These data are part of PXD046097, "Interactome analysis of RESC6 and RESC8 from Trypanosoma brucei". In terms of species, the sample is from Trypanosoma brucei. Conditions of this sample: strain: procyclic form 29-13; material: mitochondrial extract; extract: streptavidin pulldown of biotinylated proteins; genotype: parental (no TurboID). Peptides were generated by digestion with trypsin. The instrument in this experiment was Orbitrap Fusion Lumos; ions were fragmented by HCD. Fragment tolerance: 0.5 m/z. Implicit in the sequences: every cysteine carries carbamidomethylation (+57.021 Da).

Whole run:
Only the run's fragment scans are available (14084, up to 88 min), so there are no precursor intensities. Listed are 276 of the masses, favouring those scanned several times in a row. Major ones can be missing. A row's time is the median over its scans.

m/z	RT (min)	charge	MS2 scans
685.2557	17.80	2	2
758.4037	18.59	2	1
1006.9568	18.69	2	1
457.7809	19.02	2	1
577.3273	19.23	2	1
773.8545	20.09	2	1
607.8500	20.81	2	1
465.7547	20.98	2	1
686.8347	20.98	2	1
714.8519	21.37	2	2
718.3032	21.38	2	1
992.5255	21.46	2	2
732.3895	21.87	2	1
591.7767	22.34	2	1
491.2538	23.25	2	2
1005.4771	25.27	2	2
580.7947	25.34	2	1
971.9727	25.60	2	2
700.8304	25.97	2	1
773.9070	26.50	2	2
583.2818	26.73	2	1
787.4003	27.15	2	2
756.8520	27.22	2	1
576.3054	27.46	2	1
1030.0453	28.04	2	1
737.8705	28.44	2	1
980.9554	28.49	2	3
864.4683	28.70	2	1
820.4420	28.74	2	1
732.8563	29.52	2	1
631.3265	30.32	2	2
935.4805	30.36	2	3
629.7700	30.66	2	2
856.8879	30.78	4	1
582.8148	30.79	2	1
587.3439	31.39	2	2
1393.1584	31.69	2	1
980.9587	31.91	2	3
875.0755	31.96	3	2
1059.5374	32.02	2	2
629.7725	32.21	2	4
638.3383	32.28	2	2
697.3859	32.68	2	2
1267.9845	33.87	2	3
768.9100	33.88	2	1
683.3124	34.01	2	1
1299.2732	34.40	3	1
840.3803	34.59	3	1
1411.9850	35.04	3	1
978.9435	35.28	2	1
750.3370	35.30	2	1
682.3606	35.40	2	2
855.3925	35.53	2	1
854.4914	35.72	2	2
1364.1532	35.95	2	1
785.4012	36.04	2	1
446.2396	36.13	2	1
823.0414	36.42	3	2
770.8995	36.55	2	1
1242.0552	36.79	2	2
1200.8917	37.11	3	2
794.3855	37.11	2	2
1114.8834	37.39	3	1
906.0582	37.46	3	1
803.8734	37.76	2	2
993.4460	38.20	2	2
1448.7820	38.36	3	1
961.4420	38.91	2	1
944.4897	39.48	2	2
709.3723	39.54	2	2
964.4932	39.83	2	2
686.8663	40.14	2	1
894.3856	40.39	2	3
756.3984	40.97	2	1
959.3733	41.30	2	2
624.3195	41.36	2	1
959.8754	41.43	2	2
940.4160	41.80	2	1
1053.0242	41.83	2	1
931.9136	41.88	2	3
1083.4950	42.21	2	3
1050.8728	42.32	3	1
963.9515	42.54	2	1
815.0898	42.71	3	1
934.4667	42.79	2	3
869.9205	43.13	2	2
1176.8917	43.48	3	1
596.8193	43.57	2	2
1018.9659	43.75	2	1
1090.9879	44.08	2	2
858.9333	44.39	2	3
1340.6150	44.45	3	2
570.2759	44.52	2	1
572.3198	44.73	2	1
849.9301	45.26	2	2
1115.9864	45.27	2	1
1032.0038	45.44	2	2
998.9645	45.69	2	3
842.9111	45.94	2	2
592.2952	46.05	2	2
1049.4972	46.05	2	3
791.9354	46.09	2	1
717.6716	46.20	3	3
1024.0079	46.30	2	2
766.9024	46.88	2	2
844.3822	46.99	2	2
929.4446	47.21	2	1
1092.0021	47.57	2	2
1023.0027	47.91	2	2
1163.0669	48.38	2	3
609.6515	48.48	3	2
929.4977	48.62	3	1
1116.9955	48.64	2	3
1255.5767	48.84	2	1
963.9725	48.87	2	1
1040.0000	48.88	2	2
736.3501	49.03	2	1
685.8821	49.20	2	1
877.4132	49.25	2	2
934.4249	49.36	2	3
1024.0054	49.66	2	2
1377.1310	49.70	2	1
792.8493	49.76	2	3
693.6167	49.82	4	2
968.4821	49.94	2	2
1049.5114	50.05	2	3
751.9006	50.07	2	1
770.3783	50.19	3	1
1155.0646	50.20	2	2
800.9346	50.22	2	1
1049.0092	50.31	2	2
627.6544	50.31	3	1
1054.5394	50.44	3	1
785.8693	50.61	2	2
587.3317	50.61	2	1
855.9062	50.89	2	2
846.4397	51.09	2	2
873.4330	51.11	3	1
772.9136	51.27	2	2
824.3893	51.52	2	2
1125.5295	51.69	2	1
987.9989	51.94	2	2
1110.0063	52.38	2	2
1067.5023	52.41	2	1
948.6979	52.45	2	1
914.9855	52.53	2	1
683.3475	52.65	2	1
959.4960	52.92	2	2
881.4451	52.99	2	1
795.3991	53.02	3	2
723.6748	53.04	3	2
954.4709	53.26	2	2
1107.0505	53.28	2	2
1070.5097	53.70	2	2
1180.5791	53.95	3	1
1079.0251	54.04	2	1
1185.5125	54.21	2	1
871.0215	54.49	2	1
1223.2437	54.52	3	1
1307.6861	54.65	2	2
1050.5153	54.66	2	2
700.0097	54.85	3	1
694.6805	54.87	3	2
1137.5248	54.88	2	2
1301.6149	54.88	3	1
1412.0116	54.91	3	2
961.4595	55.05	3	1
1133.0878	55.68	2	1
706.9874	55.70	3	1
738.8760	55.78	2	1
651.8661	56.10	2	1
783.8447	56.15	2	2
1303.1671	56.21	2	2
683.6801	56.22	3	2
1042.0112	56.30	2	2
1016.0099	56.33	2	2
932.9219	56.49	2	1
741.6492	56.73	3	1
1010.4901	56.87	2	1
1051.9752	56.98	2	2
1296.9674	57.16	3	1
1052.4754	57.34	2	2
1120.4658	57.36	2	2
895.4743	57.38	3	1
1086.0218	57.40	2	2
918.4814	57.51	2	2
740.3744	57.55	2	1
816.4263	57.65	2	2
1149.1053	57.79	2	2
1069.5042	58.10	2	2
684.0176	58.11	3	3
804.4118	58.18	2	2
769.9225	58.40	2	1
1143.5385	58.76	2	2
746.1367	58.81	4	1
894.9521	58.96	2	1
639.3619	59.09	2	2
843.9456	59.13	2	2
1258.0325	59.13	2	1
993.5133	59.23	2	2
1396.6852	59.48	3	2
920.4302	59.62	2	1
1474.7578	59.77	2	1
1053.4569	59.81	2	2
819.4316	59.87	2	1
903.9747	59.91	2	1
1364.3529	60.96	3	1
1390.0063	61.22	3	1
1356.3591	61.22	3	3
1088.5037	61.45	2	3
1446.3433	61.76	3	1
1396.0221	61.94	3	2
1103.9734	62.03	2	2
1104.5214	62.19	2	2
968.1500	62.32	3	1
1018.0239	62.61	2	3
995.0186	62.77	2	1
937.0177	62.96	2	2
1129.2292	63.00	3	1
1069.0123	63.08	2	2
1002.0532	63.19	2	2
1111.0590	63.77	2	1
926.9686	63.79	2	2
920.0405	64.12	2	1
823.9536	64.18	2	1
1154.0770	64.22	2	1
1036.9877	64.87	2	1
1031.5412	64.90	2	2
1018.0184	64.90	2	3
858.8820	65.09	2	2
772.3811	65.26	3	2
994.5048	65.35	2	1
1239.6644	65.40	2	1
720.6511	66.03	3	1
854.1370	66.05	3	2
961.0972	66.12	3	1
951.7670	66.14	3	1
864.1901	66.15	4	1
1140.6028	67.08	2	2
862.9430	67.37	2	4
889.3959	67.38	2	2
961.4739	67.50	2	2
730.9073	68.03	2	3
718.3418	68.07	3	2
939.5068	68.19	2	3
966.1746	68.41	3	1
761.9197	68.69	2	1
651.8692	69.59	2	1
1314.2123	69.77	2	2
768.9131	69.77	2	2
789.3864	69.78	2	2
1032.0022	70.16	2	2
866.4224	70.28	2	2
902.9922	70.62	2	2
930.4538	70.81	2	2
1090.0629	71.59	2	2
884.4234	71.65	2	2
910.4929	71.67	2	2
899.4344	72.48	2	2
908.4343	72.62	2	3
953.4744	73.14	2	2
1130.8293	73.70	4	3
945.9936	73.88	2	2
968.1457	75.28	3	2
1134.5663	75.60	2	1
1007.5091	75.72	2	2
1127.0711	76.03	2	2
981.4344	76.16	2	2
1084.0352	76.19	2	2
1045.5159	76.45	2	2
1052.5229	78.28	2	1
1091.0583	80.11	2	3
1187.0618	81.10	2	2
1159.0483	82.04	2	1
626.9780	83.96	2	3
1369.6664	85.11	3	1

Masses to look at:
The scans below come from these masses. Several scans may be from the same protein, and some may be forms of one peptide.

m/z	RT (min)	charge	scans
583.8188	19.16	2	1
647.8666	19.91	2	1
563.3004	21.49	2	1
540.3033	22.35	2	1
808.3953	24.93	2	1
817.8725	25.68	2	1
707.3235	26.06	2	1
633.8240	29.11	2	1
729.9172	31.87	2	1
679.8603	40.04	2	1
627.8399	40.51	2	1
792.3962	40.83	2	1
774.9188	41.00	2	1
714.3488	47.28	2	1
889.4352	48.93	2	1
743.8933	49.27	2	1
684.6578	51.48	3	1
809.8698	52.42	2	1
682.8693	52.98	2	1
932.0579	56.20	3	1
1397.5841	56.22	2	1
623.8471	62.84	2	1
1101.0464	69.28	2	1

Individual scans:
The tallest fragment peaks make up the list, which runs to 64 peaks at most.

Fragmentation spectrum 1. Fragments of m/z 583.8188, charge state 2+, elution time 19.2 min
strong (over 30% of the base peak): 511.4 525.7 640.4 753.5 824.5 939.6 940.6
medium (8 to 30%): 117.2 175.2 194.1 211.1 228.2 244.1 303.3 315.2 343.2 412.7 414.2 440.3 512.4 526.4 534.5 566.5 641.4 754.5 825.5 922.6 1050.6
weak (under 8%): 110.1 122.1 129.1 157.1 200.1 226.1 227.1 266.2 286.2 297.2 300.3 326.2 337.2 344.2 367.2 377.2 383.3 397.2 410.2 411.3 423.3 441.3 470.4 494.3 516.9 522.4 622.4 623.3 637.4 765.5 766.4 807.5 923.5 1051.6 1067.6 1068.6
Assignment: VQDAIEAHKR
Estimated probability: 99%
Alternative assignments: nothing close
Protein: Paraflagellar rod component, putative (Tb11.01.5100, Q382I7)
Fragment ions: y1 (175.2), y2 (303.3), y3 (440.3), y4 (511.4), y5 (640.4), y6 (753.5), y7 (824.5), y7 2+ (412.7), y8 (939.6), y8 2+ (470.4), y9 (1067.6), y9 2+ (534.5), b2 (228.2), b3 (343.2), b4 (414.2), y1-H2O (157.1), y2-NH3 (286.2), y3-NH3 (423.3), y4-NH3 (494.3), y5-H2O (622.4), y5-NH3 (623.3), y7-NH3 (807.5), y8-NH3 (922.6), y9-NH3 (1050.6), b2-NH3 (211.1), b3-NH3 (326.2), b4-NH3 (397.2), a2 (200.1), a3 (315.2), immonium H (110.1), y3 M+1 (441.3), y4 M+1 (512.4), y5 M+1 (641.4), y6 M+1 (754.5), y7 M+1 (825.5), y8-NH3 M+1 (923.5), y8 M+1 (940.6), y9-NH3 M+1 (1051.6), y9 M+1 (1068.6)

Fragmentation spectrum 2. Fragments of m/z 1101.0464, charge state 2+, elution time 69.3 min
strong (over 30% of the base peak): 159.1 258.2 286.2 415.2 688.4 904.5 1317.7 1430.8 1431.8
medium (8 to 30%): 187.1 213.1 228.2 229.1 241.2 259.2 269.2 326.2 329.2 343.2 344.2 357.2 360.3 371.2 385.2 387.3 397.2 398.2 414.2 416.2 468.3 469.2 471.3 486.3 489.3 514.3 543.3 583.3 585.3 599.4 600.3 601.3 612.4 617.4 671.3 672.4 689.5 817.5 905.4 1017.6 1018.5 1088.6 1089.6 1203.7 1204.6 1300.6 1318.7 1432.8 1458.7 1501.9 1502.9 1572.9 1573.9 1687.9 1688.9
Assignment: WVEVDAALNDALSEAQENVK
Estimated probability: 99%
Alternative assignments: nothing close
Protein: Dynein heavy chain, putative (Tb03.27F10.490, Q57WX6)
Fragment ions: y3 (360.3), y4 (489.3), y5 (617.4), y6 (688.4), y7 (817.5), y8 (904.5), y9 (1017.6), y10 (1088.6), y11 (1203.7), y12 (1317.7), y13 (1430.8), y14 (1501.9), y15 (1572.9), y16 (1687.9), b2 (286.2), b3 (415.2), b4 (514.3), y2-H2O (228.2), y4-H2O (471.3), y5-H2O (599.4), y5-NH3 (600.3), y6-NH3 (671.3), y12-NH3 (1300.6), b3-H2O (397.2), b5-NH3 (612.4), a2 (258.2), a3 (387.3), a4 (486.3), a6 (672.4), b3 M+1 (416.2), y6 M+1 (689.5), y8 M+1 (905.4), y9 M+1 (1018.5), y10 M+1 (1089.6), y11 M+1 (1204.6), y12 M+1 (1318.7), y13 M+1 (1431.8), y14 M+1 (1502.9), y15 M+1 (1573.9), y16 M+1 (1688.9)

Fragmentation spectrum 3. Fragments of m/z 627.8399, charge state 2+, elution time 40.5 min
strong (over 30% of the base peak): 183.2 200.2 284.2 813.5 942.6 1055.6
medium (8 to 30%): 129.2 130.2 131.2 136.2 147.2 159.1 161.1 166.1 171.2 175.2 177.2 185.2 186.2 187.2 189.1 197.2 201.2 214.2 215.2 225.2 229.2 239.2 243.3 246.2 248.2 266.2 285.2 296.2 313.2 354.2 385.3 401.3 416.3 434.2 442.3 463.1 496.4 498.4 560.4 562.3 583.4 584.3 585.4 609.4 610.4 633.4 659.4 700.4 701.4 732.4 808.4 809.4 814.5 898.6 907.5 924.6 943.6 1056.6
Assignment: AQLELDSLTHK
Estimated probability: 99%
Alternative assignments: nothing close
Protein: Dynein heavy chain, putative (Tb03.27F10.490, Q57WX6)
Fragment ions: y1 (147.2), y2 (284.2), y3 (385.3), y4 (498.4), y5 (585.4), y6 (700.4), y7 (813.5), y8 (942.6), y9 (1055.6), b2 (200.2), b3 (313.2), b4 (442.3), y1-H2O (129.2), y2-H2O (266.2), y8-H2O (924.6), b2-NH3 (183.2), b3-NH3 (296.2), y6 M+1 (701.4), y7 M+1 (814.5), y8 M+1 (943.6), y9 M+1 (1056.6)

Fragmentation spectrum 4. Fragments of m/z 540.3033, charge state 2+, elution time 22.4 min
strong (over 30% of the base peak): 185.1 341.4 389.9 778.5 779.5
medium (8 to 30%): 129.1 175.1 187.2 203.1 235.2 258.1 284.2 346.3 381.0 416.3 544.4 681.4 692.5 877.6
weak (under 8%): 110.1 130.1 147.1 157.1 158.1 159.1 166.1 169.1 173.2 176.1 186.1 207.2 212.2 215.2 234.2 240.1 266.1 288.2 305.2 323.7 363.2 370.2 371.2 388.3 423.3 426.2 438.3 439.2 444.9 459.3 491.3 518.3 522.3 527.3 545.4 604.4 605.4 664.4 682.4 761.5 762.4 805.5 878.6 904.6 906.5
Assignment: TTVPHQQLR
Estimated probability: 99%
Alternative assignments: nothing close
Protein: Dynein heavy chain, putative (Tb03.27F10.490, Q57WX6)
Fragment ions: y2 (288.2), y3 (416.3), y4 (544.4), y5 (681.4), y5 2+ (341.4), y6 (778.5), y6 2+ (389.9), y7 (877.6), b2 (203.1), y1-H2O (157.1), y4-NH3 (527.3), y6-NH3 (761.5), b2-H2O (185.1), b3-H2O (284.2), b5-H2O (518.3), y1 or a2 (175.1), immonium H (110.1), y4 M+1 (545.4), y5 M+1 (682.4), y6-NH3 M+1 (762.4), y6 M+1 (779.5), y7 M+1 (878.6)

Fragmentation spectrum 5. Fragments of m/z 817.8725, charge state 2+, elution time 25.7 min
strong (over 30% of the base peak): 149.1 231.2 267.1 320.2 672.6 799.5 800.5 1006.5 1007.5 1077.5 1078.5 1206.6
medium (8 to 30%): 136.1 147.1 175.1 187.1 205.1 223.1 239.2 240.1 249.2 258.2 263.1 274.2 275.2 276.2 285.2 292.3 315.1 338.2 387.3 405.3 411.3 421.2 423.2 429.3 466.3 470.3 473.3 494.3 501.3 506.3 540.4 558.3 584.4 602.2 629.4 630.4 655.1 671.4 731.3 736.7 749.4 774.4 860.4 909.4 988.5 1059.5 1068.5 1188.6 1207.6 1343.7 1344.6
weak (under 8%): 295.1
Assignment: YKHEAPCGWTEEK
Estimated probability: 99%
Alternative assignments: nothing close
Protein: Paraflagellar rod component, putative (Tb11.01.5100, Q382I7)
Fragment ions: y1 (147.1), y2 (276.2), y3 (405.3), y4 (506.3), y6 (749.4), y7 (909.4), y8 (1006.5), y9 (1077.5), y10 (1206.6), y11 (1343.7), y11 2+ (672.6), y12 2+ (736.7), b2 (292.3), b3 (429.3), b4 (558.3), b5 (629.4), y3-H2O (387.3), y8-H2O (988.5), y9-H2O (1059.5), b2-H2O (274.2), b3-H2O (411.3), b4-H2O (540.4), b5 M+1 (630.4), y8 M+1 (1007.5), y9 M+1 (1078.5), y10 M+1 (1207.6), y11 M+1 (1344.6)

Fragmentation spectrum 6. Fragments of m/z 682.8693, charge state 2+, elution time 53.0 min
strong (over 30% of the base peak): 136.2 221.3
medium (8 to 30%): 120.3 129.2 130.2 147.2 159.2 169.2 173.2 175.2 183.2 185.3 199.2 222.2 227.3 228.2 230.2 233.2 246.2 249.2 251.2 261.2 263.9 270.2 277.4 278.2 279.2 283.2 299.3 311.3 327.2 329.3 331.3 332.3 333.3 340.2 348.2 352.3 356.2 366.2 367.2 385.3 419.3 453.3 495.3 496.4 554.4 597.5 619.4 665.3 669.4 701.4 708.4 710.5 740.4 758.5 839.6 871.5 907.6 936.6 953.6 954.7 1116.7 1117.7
Assignment: TFYNELTHLVK
Estimated probability: 99%
Alternative assignments: nothing close
Protein: Dynein heavy chain, putative (Tb03.27F10.490, Q57WX6)
Fragment ions: y1 (147.2), y2 (246.2), y4 (496.4), y5 (597.5), y5 2+ (299.3), y6 (710.5), y7 (839.6), y8 (953.6), y9 (1116.7), b2 (249.2), y2-H2O (228.2), y8-NH3 (936.6), a2 (221.3), immonium F (120.3), immonium Y (136.2), y8 M+1 (954.7), y9 M+1 (1117.7)

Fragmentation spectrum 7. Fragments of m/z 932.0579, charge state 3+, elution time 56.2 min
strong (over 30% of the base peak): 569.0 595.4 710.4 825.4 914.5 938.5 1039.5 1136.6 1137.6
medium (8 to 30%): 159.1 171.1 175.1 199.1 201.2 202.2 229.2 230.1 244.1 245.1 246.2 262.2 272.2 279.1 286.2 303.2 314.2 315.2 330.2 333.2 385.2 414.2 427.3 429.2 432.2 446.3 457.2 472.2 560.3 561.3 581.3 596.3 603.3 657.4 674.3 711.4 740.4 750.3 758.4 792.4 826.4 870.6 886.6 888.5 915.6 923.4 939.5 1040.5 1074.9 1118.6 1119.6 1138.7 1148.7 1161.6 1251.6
Assignment: LDMNEAYDEFNSNDPTLDDYEQR
Estimated probability: 99%
Alternative assignments: nothing close
Protein: Dynein heavy chain, putative (Tb03.27F10.490, Q57WX6)
Fragment ions: y1 (175.1), y2 (303.2), y3 (432.2), y4 (595.4), y5 (710.4), y6 (825.4), y7 (938.5), y8 (1039.5), y9 (1136.6), y9 2+ (569.0), y10 (1251.6), b2 (229.2), b5 (603.3), b6 (674.3), y2-NH3 (286.2), y3-H2O (414.2), b4-NH3 (457.2), b6-NH3 (657.4), a2 (201.2), a4 (446.3), y4 M+1 (596.3), y5 M+1 (711.4), y6 M+1 (826.4), y7 M+1 (939.5), y8 M+1 (1040.5), y9 M+1 (1137.6)

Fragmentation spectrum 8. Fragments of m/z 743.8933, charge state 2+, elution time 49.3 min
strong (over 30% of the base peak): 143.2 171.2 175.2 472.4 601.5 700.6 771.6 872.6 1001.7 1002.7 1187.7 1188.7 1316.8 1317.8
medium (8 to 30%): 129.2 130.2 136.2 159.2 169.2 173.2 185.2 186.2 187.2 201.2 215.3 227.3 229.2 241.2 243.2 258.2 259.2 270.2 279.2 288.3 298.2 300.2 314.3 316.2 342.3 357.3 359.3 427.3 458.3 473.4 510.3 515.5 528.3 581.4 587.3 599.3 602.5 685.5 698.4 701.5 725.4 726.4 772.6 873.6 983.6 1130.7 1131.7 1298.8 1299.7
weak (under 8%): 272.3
Assignment: AVEGEETAVELAIR
Estimated probability: 99%
Alternative assignments: nothing close
Protein: Paraflagellar rod component, putative (Tb11.01.5100, Q382I7)
Fragment ions: y1 (175.2), y2 (288.3), y3 (359.3), y4 (472.4), y5 (601.5), y6 (700.6), y7 (771.6), y8 (872.6), y9 (1001.7), y10 (1130.7), y11 (1187.7), y12 (1316.8), b2 (171.2), b3 (300.2), b4 (357.3), y2-H2O (270.2), y9-H2O (983.6), y12-H2O (1298.8), b7-H2O (698.4), a2 (143.2), a3 (272.3), a5 (458.3), a6 (587.3), y4 M+1 (473.4), y5 M+1 (602.5), y6 M+1 (701.5), y7 M+1 (772.6), y8 M+1 (873.6), y9 M+1 (1002.7), y10 M+1 (1131.7), y11 M+1 (1188.7), y12 M+1 (1317.8)

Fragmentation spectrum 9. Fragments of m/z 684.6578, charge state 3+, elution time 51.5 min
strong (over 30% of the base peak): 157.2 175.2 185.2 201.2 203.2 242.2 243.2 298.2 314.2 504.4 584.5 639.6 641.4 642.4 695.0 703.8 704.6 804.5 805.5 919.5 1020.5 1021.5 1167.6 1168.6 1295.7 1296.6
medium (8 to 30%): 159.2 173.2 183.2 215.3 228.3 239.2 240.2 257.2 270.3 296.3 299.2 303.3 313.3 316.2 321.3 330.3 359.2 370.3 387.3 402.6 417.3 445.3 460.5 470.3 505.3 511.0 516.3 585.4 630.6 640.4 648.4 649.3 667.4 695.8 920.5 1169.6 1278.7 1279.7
Assignment: DSLEALQQFTDYHSNQR
Estimated probability: 99%
Alternative assignments: nothing close
Protein: Paraflagellar rod component, putative (Tb11.01.5100, Q382I7)
Fragment ions: y1 (175.2), y2 (303.3), y3 (417.3), y4 (504.4), y5 (641.4), y5 2+ (321.3), y6 (804.5), y7 (919.5), y7 2+ (460.5), y8 (1020.5), y8 2+ (511.0), y9 (1167.6), y9 2+ (584.5), y10 (1295.7), y10 2+ (648.4), b2 (203.2), b3 (316.2), b4 (445.3), b5 (516.3), y1-H2O (157.2), y10-NH3 (1278.7), b2-H2O (185.2), b3-H2O (298.2), y4 M+1 (505.3), y5 M+1 (642.4), y6 M+1 (805.5), y7 M+1 (920.5), y8 M+1 (1021.5), y9 M+1 (1168.6), y10-NH3 M+1 (1279.7), y10 M+1 (1296.6)

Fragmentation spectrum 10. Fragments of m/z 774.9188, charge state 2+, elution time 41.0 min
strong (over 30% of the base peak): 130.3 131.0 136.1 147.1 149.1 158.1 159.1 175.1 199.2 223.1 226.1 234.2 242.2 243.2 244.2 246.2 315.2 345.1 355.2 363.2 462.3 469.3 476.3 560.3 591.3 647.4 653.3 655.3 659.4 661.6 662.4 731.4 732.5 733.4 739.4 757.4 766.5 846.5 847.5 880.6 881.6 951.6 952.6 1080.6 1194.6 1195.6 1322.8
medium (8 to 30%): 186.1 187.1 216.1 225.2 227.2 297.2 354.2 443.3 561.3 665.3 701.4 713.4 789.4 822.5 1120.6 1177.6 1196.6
Assignment: ILKNEAFAADLESK
Estimated probability: 99%
Alternative assignments: nothing close
Protein: Dynein heavy chain, putative (Tb03.27F10.490, Q57WX6)
Fragment ions: y1 (147.1), y2 (234.2), y3 (363.2), y4 (476.3), y5 (591.3), y6 (662.4), y7 (733.4), y8 (880.6), y9 (951.6), y10 (1080.6), y11 (1194.6), y12 (1322.8), b2 (227.2), b3 (355.2), b4 (469.3), y2-H2O (216.1), y11-NH3 (1177.6), a2 (199.2), y8 M+1 (881.6), y9 M+1 (952.6), y11 M+1 (1195.6)

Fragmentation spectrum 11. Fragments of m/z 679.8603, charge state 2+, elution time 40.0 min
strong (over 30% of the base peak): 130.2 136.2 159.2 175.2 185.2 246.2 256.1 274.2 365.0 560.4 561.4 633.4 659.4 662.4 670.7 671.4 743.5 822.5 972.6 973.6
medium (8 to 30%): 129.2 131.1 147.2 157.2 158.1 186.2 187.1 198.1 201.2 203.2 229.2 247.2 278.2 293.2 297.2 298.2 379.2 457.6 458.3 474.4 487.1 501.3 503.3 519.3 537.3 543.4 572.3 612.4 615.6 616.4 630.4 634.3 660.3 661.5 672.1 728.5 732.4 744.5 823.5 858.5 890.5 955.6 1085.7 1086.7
Assignment: DSAINDIRPVMK
Estimated probability: 99%
Alternative assignments: nothing close
Protein: Dynein heavy chain, putative (Tb03.27F10.490, Q57WX6)
Fragment ions: y1 (147.2), y2 (278.2), y4 (474.4), y5 (630.4), y6 (743.5), y7 (858.5), y8 (972.6), y8 2+ (487.1), y9 (1085.7), y9 2+ (543.4), b2 (203.2), b3 (274.2), b5 (501.3), y1-H2O (129.2), y5-H2O (612.4), y8-NH3 (955.6), b2-H2O (185.2), b3-H2O (256.1), a2 (175.2), a3 (246.2), p-H2O 2+ (670.7), y6 M+1 (744.5), y8 M+1 (973.6), y9 M+1 (1086.7)

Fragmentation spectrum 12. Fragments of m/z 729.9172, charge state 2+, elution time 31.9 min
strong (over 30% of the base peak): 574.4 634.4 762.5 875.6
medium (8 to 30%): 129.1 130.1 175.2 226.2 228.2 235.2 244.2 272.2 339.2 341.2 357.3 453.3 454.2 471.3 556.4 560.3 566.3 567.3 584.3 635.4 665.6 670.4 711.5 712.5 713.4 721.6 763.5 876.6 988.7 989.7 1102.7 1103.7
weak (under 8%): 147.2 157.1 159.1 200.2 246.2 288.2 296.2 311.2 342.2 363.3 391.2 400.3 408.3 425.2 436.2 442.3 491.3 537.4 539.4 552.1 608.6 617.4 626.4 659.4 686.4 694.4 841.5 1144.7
Assignment: ENLNILKPHQPR
Estimated probability: 99%
Alternative assignments: nothing close
Protein: Paraflagellar rod component, putative (Tb11.01.5100, Q382I7)
Fragment ions: y1 (175.2), y2 (272.2), y3 (400.3), y4 (537.4), y5 (634.4), y6 (762.5), y7 (875.6), y8 (988.7), y9 (1102.7), y9 2+ (552.1), y10 2+ (608.6), y11 2+ (665.6), b2 (244.2), b3 (357.3), b4 (471.3), b5 (584.3), y1-H2O (157.1), y5-NH3 (617.4), b2-H2O (226.2), b3-H2O (339.2), b4-H2O (453.3), b5-H2O (566.3), a5 (556.4), y5 M+1 (635.4), y6 M+1 (763.5), y7 M+1 (876.6), y8 M+1 (989.7), y9 M+1 (1103.7)

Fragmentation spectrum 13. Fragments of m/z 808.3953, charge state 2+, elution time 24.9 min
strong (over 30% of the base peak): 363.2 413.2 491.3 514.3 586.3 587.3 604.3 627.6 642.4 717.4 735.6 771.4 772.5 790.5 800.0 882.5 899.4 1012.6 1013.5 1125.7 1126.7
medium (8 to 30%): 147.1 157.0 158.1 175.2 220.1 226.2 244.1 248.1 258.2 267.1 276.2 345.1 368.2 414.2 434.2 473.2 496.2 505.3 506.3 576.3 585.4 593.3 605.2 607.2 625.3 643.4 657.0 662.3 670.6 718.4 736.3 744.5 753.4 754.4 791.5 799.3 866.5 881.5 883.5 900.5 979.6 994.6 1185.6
Assignment: CSDKLLQEGATHEK
Estimated probability: 99%
Alternative assignments: nothing close
Protein: Paraflagellar rod component, putative (Tb11.01.5100, Q382I7)
Fragment ions: y1 (147.1), y2 (276.2), y3 (413.2), y4 (514.3), y5 (585.4), y6 (642.4), y7 (771.4), y8 (899.4), y9 (1012.6), y10 (1125.7), y11 2+ (627.6), b2 (248.1), b3 (363.2), b4 (491.3), b5 (604.3), b6 (717.4), b13 2+ (735.6), y2-H2O (258.2), y4-H2O (496.2), y6-NH3 (625.3), y7-H2O (753.4), y7-NH3 (754.4), y8-H2O (881.5), b3-H2O (345.1), b4-H2O (473.2), b5-H2O (586.3), b11-H2O (1185.6), a2 (220.1), a5 (576.3), p-H2O 2+ (799.3), y3 M+1 (414.2), b5 M+1 (605.2), y6 M+1 (643.4), b6 M+1 (718.4), y8 M+1 (900.5), y9 M+1 (1013.5), y10 M+1 (1126.7)

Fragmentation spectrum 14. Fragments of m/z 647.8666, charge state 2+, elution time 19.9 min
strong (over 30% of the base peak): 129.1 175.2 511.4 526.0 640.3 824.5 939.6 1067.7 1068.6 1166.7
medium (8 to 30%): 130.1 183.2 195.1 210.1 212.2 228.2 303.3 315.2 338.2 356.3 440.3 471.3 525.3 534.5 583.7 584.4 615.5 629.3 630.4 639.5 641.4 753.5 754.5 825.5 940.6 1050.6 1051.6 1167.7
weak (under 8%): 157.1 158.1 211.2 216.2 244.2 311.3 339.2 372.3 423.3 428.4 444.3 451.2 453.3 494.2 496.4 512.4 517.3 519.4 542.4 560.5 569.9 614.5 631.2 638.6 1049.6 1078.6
Compared with scan 1, the neutral mass is about 128.10 Da heavier. The peaks in common include that scan's y3, y4, y5, y6, y7, y8, y9 and y9 2+. Shifted by that mass: scan 1's b2 to 356.3 (b3 here), b3 to 471.3 (b4 here), b4 to 542.4 (b5 here).
Assignment: KVQDAIEAHKR
Estimated probability: 99%
Alternative assignments: nothing close
Protein: Paraflagellar rod component, putative (Tb11.01.5100, Q382I7)
Fragment ions: y1 (175.2), y2 (303.3), y3 (440.3), y4 (511.4), y5 (640.3), y6 (753.5), y7 (824.5), y8 (939.6), y9 (1067.7), y9 2+ (534.5), y10 (1166.7), b2 (228.2), b3 (356.3), b4 (471.3), b5 (542.4), b8 2+ (428.4), y1-H2O (157.1), y1-NH3 (158.1), y3-NH3 (423.3), y9-H2O (1049.6), y9-NH3 (1050.6), b2-H2O (210.1), b3-H2O (338.2), b4-H2O (453.3), b5-NH3 (525.3), y4 M+1 (512.4), y5 M+1 (641.4), y6 M+1 (754.5), y7 M+1 (825.5), y8 M+1 (940.6), y9-NH3 M+1 (1051.6), y9 M+1 (1068.6), y10 M+1 (1167.7)

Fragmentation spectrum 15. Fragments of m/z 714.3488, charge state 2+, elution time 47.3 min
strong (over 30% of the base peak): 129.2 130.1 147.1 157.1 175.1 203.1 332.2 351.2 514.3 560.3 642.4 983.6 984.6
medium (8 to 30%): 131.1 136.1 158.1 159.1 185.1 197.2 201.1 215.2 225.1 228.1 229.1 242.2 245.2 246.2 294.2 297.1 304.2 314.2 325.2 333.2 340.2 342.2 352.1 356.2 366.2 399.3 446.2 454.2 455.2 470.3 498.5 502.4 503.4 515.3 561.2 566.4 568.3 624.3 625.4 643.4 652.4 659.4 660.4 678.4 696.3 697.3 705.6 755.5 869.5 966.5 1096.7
Assignment: SDEINNLQYGFK
Estimated probability: 99%
Alternative assignments: nothing close
Protein: Dynein heavy chain, putative (Tb03.27F10.490, Q57WX6)
Fragment ions: y1 (147.1), y2 (294.2), y3 (351.2), y4 (514.3), y5 (642.4), y6 (755.5), y7 (869.5), y8 (983.6), y9 (1096.7), b2 (203.1), b3 (332.2), y1-H2O (129.2), y5-H2O (624.3), y5-NH3 (625.4), y8-NH3 (966.5), b2-H2O (185.1), b3-H2O (314.2), a2 (175.1), a3 (304.2), p-H2O 2+ (705.6), immonium Y (136.1), y3 M+1 (352.1), y4 M+1 (515.3), y5 M+1 (643.4), y8 M+1 (984.6)

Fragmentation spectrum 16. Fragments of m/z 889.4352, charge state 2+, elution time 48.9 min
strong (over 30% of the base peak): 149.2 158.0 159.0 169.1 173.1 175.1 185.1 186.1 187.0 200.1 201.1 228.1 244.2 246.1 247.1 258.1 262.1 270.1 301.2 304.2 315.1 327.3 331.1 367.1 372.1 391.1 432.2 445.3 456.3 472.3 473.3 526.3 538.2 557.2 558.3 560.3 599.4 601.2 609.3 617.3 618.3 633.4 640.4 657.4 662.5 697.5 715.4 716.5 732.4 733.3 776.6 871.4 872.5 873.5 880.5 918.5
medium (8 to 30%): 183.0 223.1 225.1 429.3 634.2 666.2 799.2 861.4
Assignment: QVVESSMVYDLSHAGR
Estimated probability: 90%
Alternative assignments: nothing close
Protein: Dynein heavy chain, putative (Tb03.27F10.490, Q57WX6)
Fragment ions: y1 (175.1), y6 (640.4), y8 (918.5), b2 (228.1), b3 (327.3), b4 (456.3), a2 (200.1), p-H2O 2+ (880.5)

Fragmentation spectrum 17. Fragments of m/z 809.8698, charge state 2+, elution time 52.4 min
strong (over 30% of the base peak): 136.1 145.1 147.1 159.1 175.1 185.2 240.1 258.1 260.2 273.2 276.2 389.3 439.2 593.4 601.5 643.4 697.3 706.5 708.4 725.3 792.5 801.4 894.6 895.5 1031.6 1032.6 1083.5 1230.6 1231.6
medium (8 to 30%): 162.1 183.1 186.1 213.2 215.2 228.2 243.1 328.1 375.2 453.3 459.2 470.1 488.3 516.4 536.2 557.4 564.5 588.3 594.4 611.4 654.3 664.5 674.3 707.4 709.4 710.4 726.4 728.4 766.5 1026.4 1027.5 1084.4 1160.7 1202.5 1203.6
Assignment: SGQWEHWDGFLEK
Estimated probability: 99%
Alternative assignments: nothing close
Protein: Dynein heavy chain, putative (Tb03.27F10.490, Q57WX6)
Fragment ions: y1 (147.1), y2 (276.2), y3 (389.3), y4 (536.2), y5 (593.4), y6 (708.4), y7 (894.6), y8 (1031.6), y8 2+ (516.4), y9 (1160.7), y12 2+ (766.5), b2 (145.1), b3 (273.2), b4 (459.2), b5 (588.3), b6 (725.3), b8 (1026.4), b9 (1083.5), b10 (1230.6), a10 (1202.5), immonium W (159.1), y5 M+1 (594.4), y6 M+1 (709.4), b6 M+1 (726.4), y7 M+1 (895.5), y8 M+1 (1032.6), b9 M+1 (1084.4), b10 M+1 (1231.6)

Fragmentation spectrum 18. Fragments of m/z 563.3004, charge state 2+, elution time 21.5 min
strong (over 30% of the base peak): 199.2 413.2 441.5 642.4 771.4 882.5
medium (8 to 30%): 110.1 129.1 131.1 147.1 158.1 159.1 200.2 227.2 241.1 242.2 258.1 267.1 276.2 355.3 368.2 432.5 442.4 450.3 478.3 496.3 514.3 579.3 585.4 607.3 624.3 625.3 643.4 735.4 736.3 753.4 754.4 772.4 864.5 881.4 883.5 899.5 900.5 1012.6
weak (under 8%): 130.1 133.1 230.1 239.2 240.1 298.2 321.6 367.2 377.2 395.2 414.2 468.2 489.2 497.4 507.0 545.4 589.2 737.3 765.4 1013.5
Relative to scan 13, the neutral mass is about 490.19 Da lighter. Recurring here: scan 13's y2, y3, y4, y5, y6, y7, y8 and y9. Moved by the same mass: that scan's b6 to 227.2 (b2 here).
Assignment: LLQEGATHEK
Estimated probability: 99%
Alternative assignments: nothing close
Protein: Paraflagellar rod component, putative (Tb11.01.5100, Q382I7)
Fragment ions: y1 (147.1), y2 (276.2), y3 (413.2), y4 (514.3), y5 (585.4), y6 (642.4), y7 (771.4), y8 (899.5), y8 2+ (450.3), y9 (1012.6), y9 2+ (507.0), b2 (227.2), b3 (355.3), y1-H2O (129.1), y3-H2O (395.2), y4-H2O (496.3), y6-H2O (624.3), y6-NH3 (625.3), y7-H2O (753.4), y7-H2O 2+ (377.2), y8-H2O (881.4), y8-NH3 (882.5), y8-H2O 2+ (441.5), a2 (199.2), immonium H (110.1), y3 M+1 (414.2), y6 M+1 (643.4), y7 M+1 (772.4), y8-NH3 M+1 (883.5), y8 M+1 (900.5), y9 M+1 (1013.5)

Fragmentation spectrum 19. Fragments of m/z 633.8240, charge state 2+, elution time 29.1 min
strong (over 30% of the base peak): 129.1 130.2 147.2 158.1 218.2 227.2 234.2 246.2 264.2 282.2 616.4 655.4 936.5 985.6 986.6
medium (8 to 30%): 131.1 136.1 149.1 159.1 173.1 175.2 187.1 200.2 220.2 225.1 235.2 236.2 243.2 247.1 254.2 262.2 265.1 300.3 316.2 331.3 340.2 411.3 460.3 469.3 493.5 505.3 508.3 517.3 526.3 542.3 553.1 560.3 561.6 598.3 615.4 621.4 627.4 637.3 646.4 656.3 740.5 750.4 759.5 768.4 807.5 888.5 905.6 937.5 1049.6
Assignment: GSHPEIEGELAK
Estimated probability: 99%
Alternative assignments: nothing close
Protein: Dynein heavy chain, putative (Tb03.27F10.490, Q57WX6)
Fragment ions: y1 (147.2), y2 (218.2), y3 (331.3), y4 (460.3), y5 (517.3), y6 (646.4), y7 (759.5), y8 (888.5), y9 (985.6), y9 2+ (493.5), b3 (282.2), b5 (508.3), b6 (621.4), b7 (750.4), b8 (807.5), b9 (936.5), b10 (1049.6), y1-H2O (129.1), y2-H2O (200.2), b3-H2O (264.2), a3 (254.2), b9 M+1 (937.5), y9 M+1 (986.6)

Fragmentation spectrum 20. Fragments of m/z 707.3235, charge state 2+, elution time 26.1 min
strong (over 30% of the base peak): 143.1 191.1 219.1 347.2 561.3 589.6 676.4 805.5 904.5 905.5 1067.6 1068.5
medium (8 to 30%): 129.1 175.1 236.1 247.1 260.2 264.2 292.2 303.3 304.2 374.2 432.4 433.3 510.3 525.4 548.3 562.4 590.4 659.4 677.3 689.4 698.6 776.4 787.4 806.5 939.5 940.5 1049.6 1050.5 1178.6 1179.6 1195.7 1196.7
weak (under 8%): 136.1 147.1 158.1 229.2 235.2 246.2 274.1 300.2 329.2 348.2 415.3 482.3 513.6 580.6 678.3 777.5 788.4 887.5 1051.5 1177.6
Assignment: SMQYVEDEERK
Estimated probability: 99%
Alternative assignments: nothing close
Protein: Paraflagellar rod component, putative (Tb11.01.5100, Q382I7)
Fragment ions: y1 (147.1), y2 (303.3), y3 (432.4), y4 (561.3), y5 (676.4), y6 (805.5), y7 (904.5), y8 (1067.6), y9 (1195.7), b2 (219.1), b3 (347.2), b4 (510.3), y1-H2O (129.1), y3-NH3 (415.3), y5-NH3 (659.4), y6-H2O (787.4), y7-NH3 (887.5), y8-H2O (1049.6), y8-NH3 (1050.5), y8-H2O 2+ (525.4), y9-H2O (1177.6), y9-NH3 (1178.6), b3-H2O (329.2), a2 (191.1), a4 (482.3), p-H2O 2+ (698.6), immonium Y (136.1), y4 M+1 (562.4), y6 M+1 (806.5), y7 M+1 (905.5), y8-NH3 M+1 (1051.5), y8 M+1 (1068.5), y9-NH3 M+1 (1179.6), y9 M+1 (1196.7)

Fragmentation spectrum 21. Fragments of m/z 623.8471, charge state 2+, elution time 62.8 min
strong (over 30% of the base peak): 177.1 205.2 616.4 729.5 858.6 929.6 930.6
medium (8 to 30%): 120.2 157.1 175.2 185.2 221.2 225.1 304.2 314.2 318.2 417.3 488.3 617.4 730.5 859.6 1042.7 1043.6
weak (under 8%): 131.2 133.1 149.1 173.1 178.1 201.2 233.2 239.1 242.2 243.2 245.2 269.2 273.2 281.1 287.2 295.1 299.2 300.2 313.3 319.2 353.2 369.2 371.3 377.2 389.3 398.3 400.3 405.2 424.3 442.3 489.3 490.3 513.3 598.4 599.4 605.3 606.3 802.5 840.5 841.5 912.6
Assignment: GFIAELQALER
Estimated probability: 99%
Alternative assignments: nothing close
Protein: Paraflagellar rod component, putative (Tb11.01.5100, Q382I7)
Fragment ions: y1 (175.2), y2 (304.2), y3 (417.3), y4 (488.3), y5 (616.4), y6 (729.5), y7 (858.6), y8 (929.6), y9 (1042.7), b2 (205.2), b3 (318.2), b4 (389.3), y1-H2O (157.1), y2-NH3 (287.2), y3-NH3 (400.3), y5-H2O (598.4), y5-NH3 (599.4), y7-H2O (840.5), y8-NH3 (912.6), b4-H2O (371.3), a2 (177.1), a8 (802.5), immonium F (120.2), y4 M+1 (489.3), y5 M+1 (617.4), y6 M+1 (730.5), y7 M+1 (859.6), y8 M+1 (930.6), y9 M+1 (1043.6)

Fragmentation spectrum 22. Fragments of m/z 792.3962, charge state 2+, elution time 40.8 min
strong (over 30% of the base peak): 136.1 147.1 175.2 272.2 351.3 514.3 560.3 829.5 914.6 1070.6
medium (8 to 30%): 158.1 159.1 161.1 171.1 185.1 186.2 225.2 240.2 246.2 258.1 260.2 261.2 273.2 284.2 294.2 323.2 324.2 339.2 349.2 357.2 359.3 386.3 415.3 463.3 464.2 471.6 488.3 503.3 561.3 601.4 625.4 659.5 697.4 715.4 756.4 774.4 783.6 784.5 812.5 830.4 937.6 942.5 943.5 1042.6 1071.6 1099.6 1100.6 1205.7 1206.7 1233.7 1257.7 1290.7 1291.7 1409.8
Compared with scan 15, the neutral mass is about 156.09 Da heavier. The peaks in common include that scan's y1, y2, y3 and y4. Shifted by that mass: scan 15's b2 to 359.3 (b3 here), b3 to 488.3 (b4 here).
Assignment: RSDEINNLQYGFK
Estimated probability: 99%
Alternative assignments: nothing close
Protein: Dynein heavy chain, putative (Tb03.27F10.490, Q57WX6)
Fragment ions: y1 (147.1), y2 (294.2), y3 (351.3), y4 (514.3), b3 (359.3), b4 (488.3), b5 (601.4), b6 (715.4), b7 (829.5), b7 2+ (415.3), b8 (942.5), b9 (1070.6), b10 (1233.7), b11 (1290.7), y5-NH3 (625.4), b6-H2O (697.4), b7-NH3 (812.5), a8 (914.6), a9 (1042.6), a10 (1205.7), y12-H2O or a12 (1409.8), p-H2O 2+ (783.6), immonium Y (136.1), b7 M+1 (830.4), b8 M+1 (943.5), b9 M+1 (1071.6), b11 M+1 (1291.7)

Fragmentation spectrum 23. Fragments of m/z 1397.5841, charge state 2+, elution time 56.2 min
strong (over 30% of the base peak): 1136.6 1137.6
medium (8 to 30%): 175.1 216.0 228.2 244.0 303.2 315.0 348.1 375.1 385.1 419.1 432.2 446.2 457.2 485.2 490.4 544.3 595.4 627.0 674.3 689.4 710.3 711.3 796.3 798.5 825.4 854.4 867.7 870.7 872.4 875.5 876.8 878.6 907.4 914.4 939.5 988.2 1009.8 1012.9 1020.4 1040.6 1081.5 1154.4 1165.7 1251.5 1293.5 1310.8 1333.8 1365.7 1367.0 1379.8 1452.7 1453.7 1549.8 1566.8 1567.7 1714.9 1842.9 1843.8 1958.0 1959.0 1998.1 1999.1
The same neutral mass as scan 7, at another charge and at about the same time. The peaks in common include that scan's y1, y2, y3, y4, y5, y6, y9 and y10.
Assignment: LDMNEAYDEFNSNDPTLDDYEQR
Estimated probability: 99%
Alternative assignments: nothing close
Protein: Dynein heavy chain, putative (Tb03.27F10.490, Q57WX6)
Fragment ions: y1 (175.1), y2 (303.2), y3 (432.2), y4 (595.4), y5 (710.3), y6 (825.4), y9 (1136.6), y10 (1251.5), y11 (1365.7), y12 (1452.7), y13 (1566.8), y15 (1842.9), y16 (1958.0), b6 (674.3), b9 (1081.5), b4-NH3 (457.2), a4 (446.2), y5 M+1 (711.3), y9 M+1 (1137.6), y12 M+1 (1453.7), y13 M+1 (1567.7), y15 M+1 (1843.8), y16 M+1 (1959.0)

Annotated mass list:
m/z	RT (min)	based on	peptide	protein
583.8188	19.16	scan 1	VQDAIEAHKR	Paraflagellar rod component, putative (Q382I7)
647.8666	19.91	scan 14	KVQDAIEAHKR	Paraflagellar rod component, putative (Q382I7)
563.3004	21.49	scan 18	LLQEGATHEK	Paraflagellar rod component, putative (Q382I7)
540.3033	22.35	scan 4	TTVPHQQLR	Tb03.27F10.490
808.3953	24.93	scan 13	CSDKLLQEGATHEK	Paraflagellar rod component, putative (Q382I7)
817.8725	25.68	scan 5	YKHEAPCGWTEEK	Paraflagellar rod component, putative (Q382I7)
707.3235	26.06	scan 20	SMQYVEDEERK	Paraflagellar rod component, putative (Q382I7)
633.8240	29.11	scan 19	GSHPEIEGELAK	Tb03.27F10.490
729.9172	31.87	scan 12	ENLNILKPHQPR	Paraflagellar rod component, putative (Q382I7)
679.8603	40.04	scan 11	DSAINDIRPVMK	Tb03.27F10.490
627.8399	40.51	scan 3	AQLELDSLTHK	Tb03.27F10.490
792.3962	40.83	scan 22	RSDEINNLQYGFK	Tb03.27F10.490
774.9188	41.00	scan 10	ILKNEAFAADLESK	Tb03.27F10.490
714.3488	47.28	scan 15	SDEINNLQYGFK	Tb03.27F10.490
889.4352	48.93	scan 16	QVVESSMVYDLSHAGR	Tb03.27F10.490
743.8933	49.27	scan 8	AVEGEETAVELAIR	Paraflagellar rod component, putative (Q382I7)
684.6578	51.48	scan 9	DSLEALQQFTDYHSNQR	Paraflagellar rod component, putative (Q382I7)
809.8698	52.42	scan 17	SGQWEHWDGFLEK	Tb03.27F10.490
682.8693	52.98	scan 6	TFYNELTHLVK	Tb03.27F10.490
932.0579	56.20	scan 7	LDMNEAYDEFNSNDPTLDDYEQR	Tb03.27F10.490
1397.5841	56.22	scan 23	LDMNEAYDEFNSNDPTLDDYEQR	Tb03.27F10.490
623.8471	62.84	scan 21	GFIAELQALER	Paraflagellar rod component, putative (Q382I7)
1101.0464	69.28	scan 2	WVEVDAALNDALSEAQENVK	Tb03.27F10.490

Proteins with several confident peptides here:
- Scans 1, 5, 8, 9, 12, 13, 14, 18, 20 and 21: 10 peptides of Paraflagellar rod component, putative (Tb11.01.5100, Q382I7). These scans cover residues 76-88, 140-151, 193-203, 249-276, 286-299, 548-558 and 572-585 of its 592 residues.
- Scans 2, 3, 4, 6, 7, 10, 11, 15, 16, 17, 19, 22 and 23: 12 peptides of Dynein heavy chain, putative (Tb03.27F10.490, Q57WX6). These scans cover residues 297-316, 554-567, 726-736, 1036-1058, 1111-1121, 1205-1217, 2122-2133, 2187-2195, 2461-2473, 2605-2620 and 2987-2998 of its 4639 residues.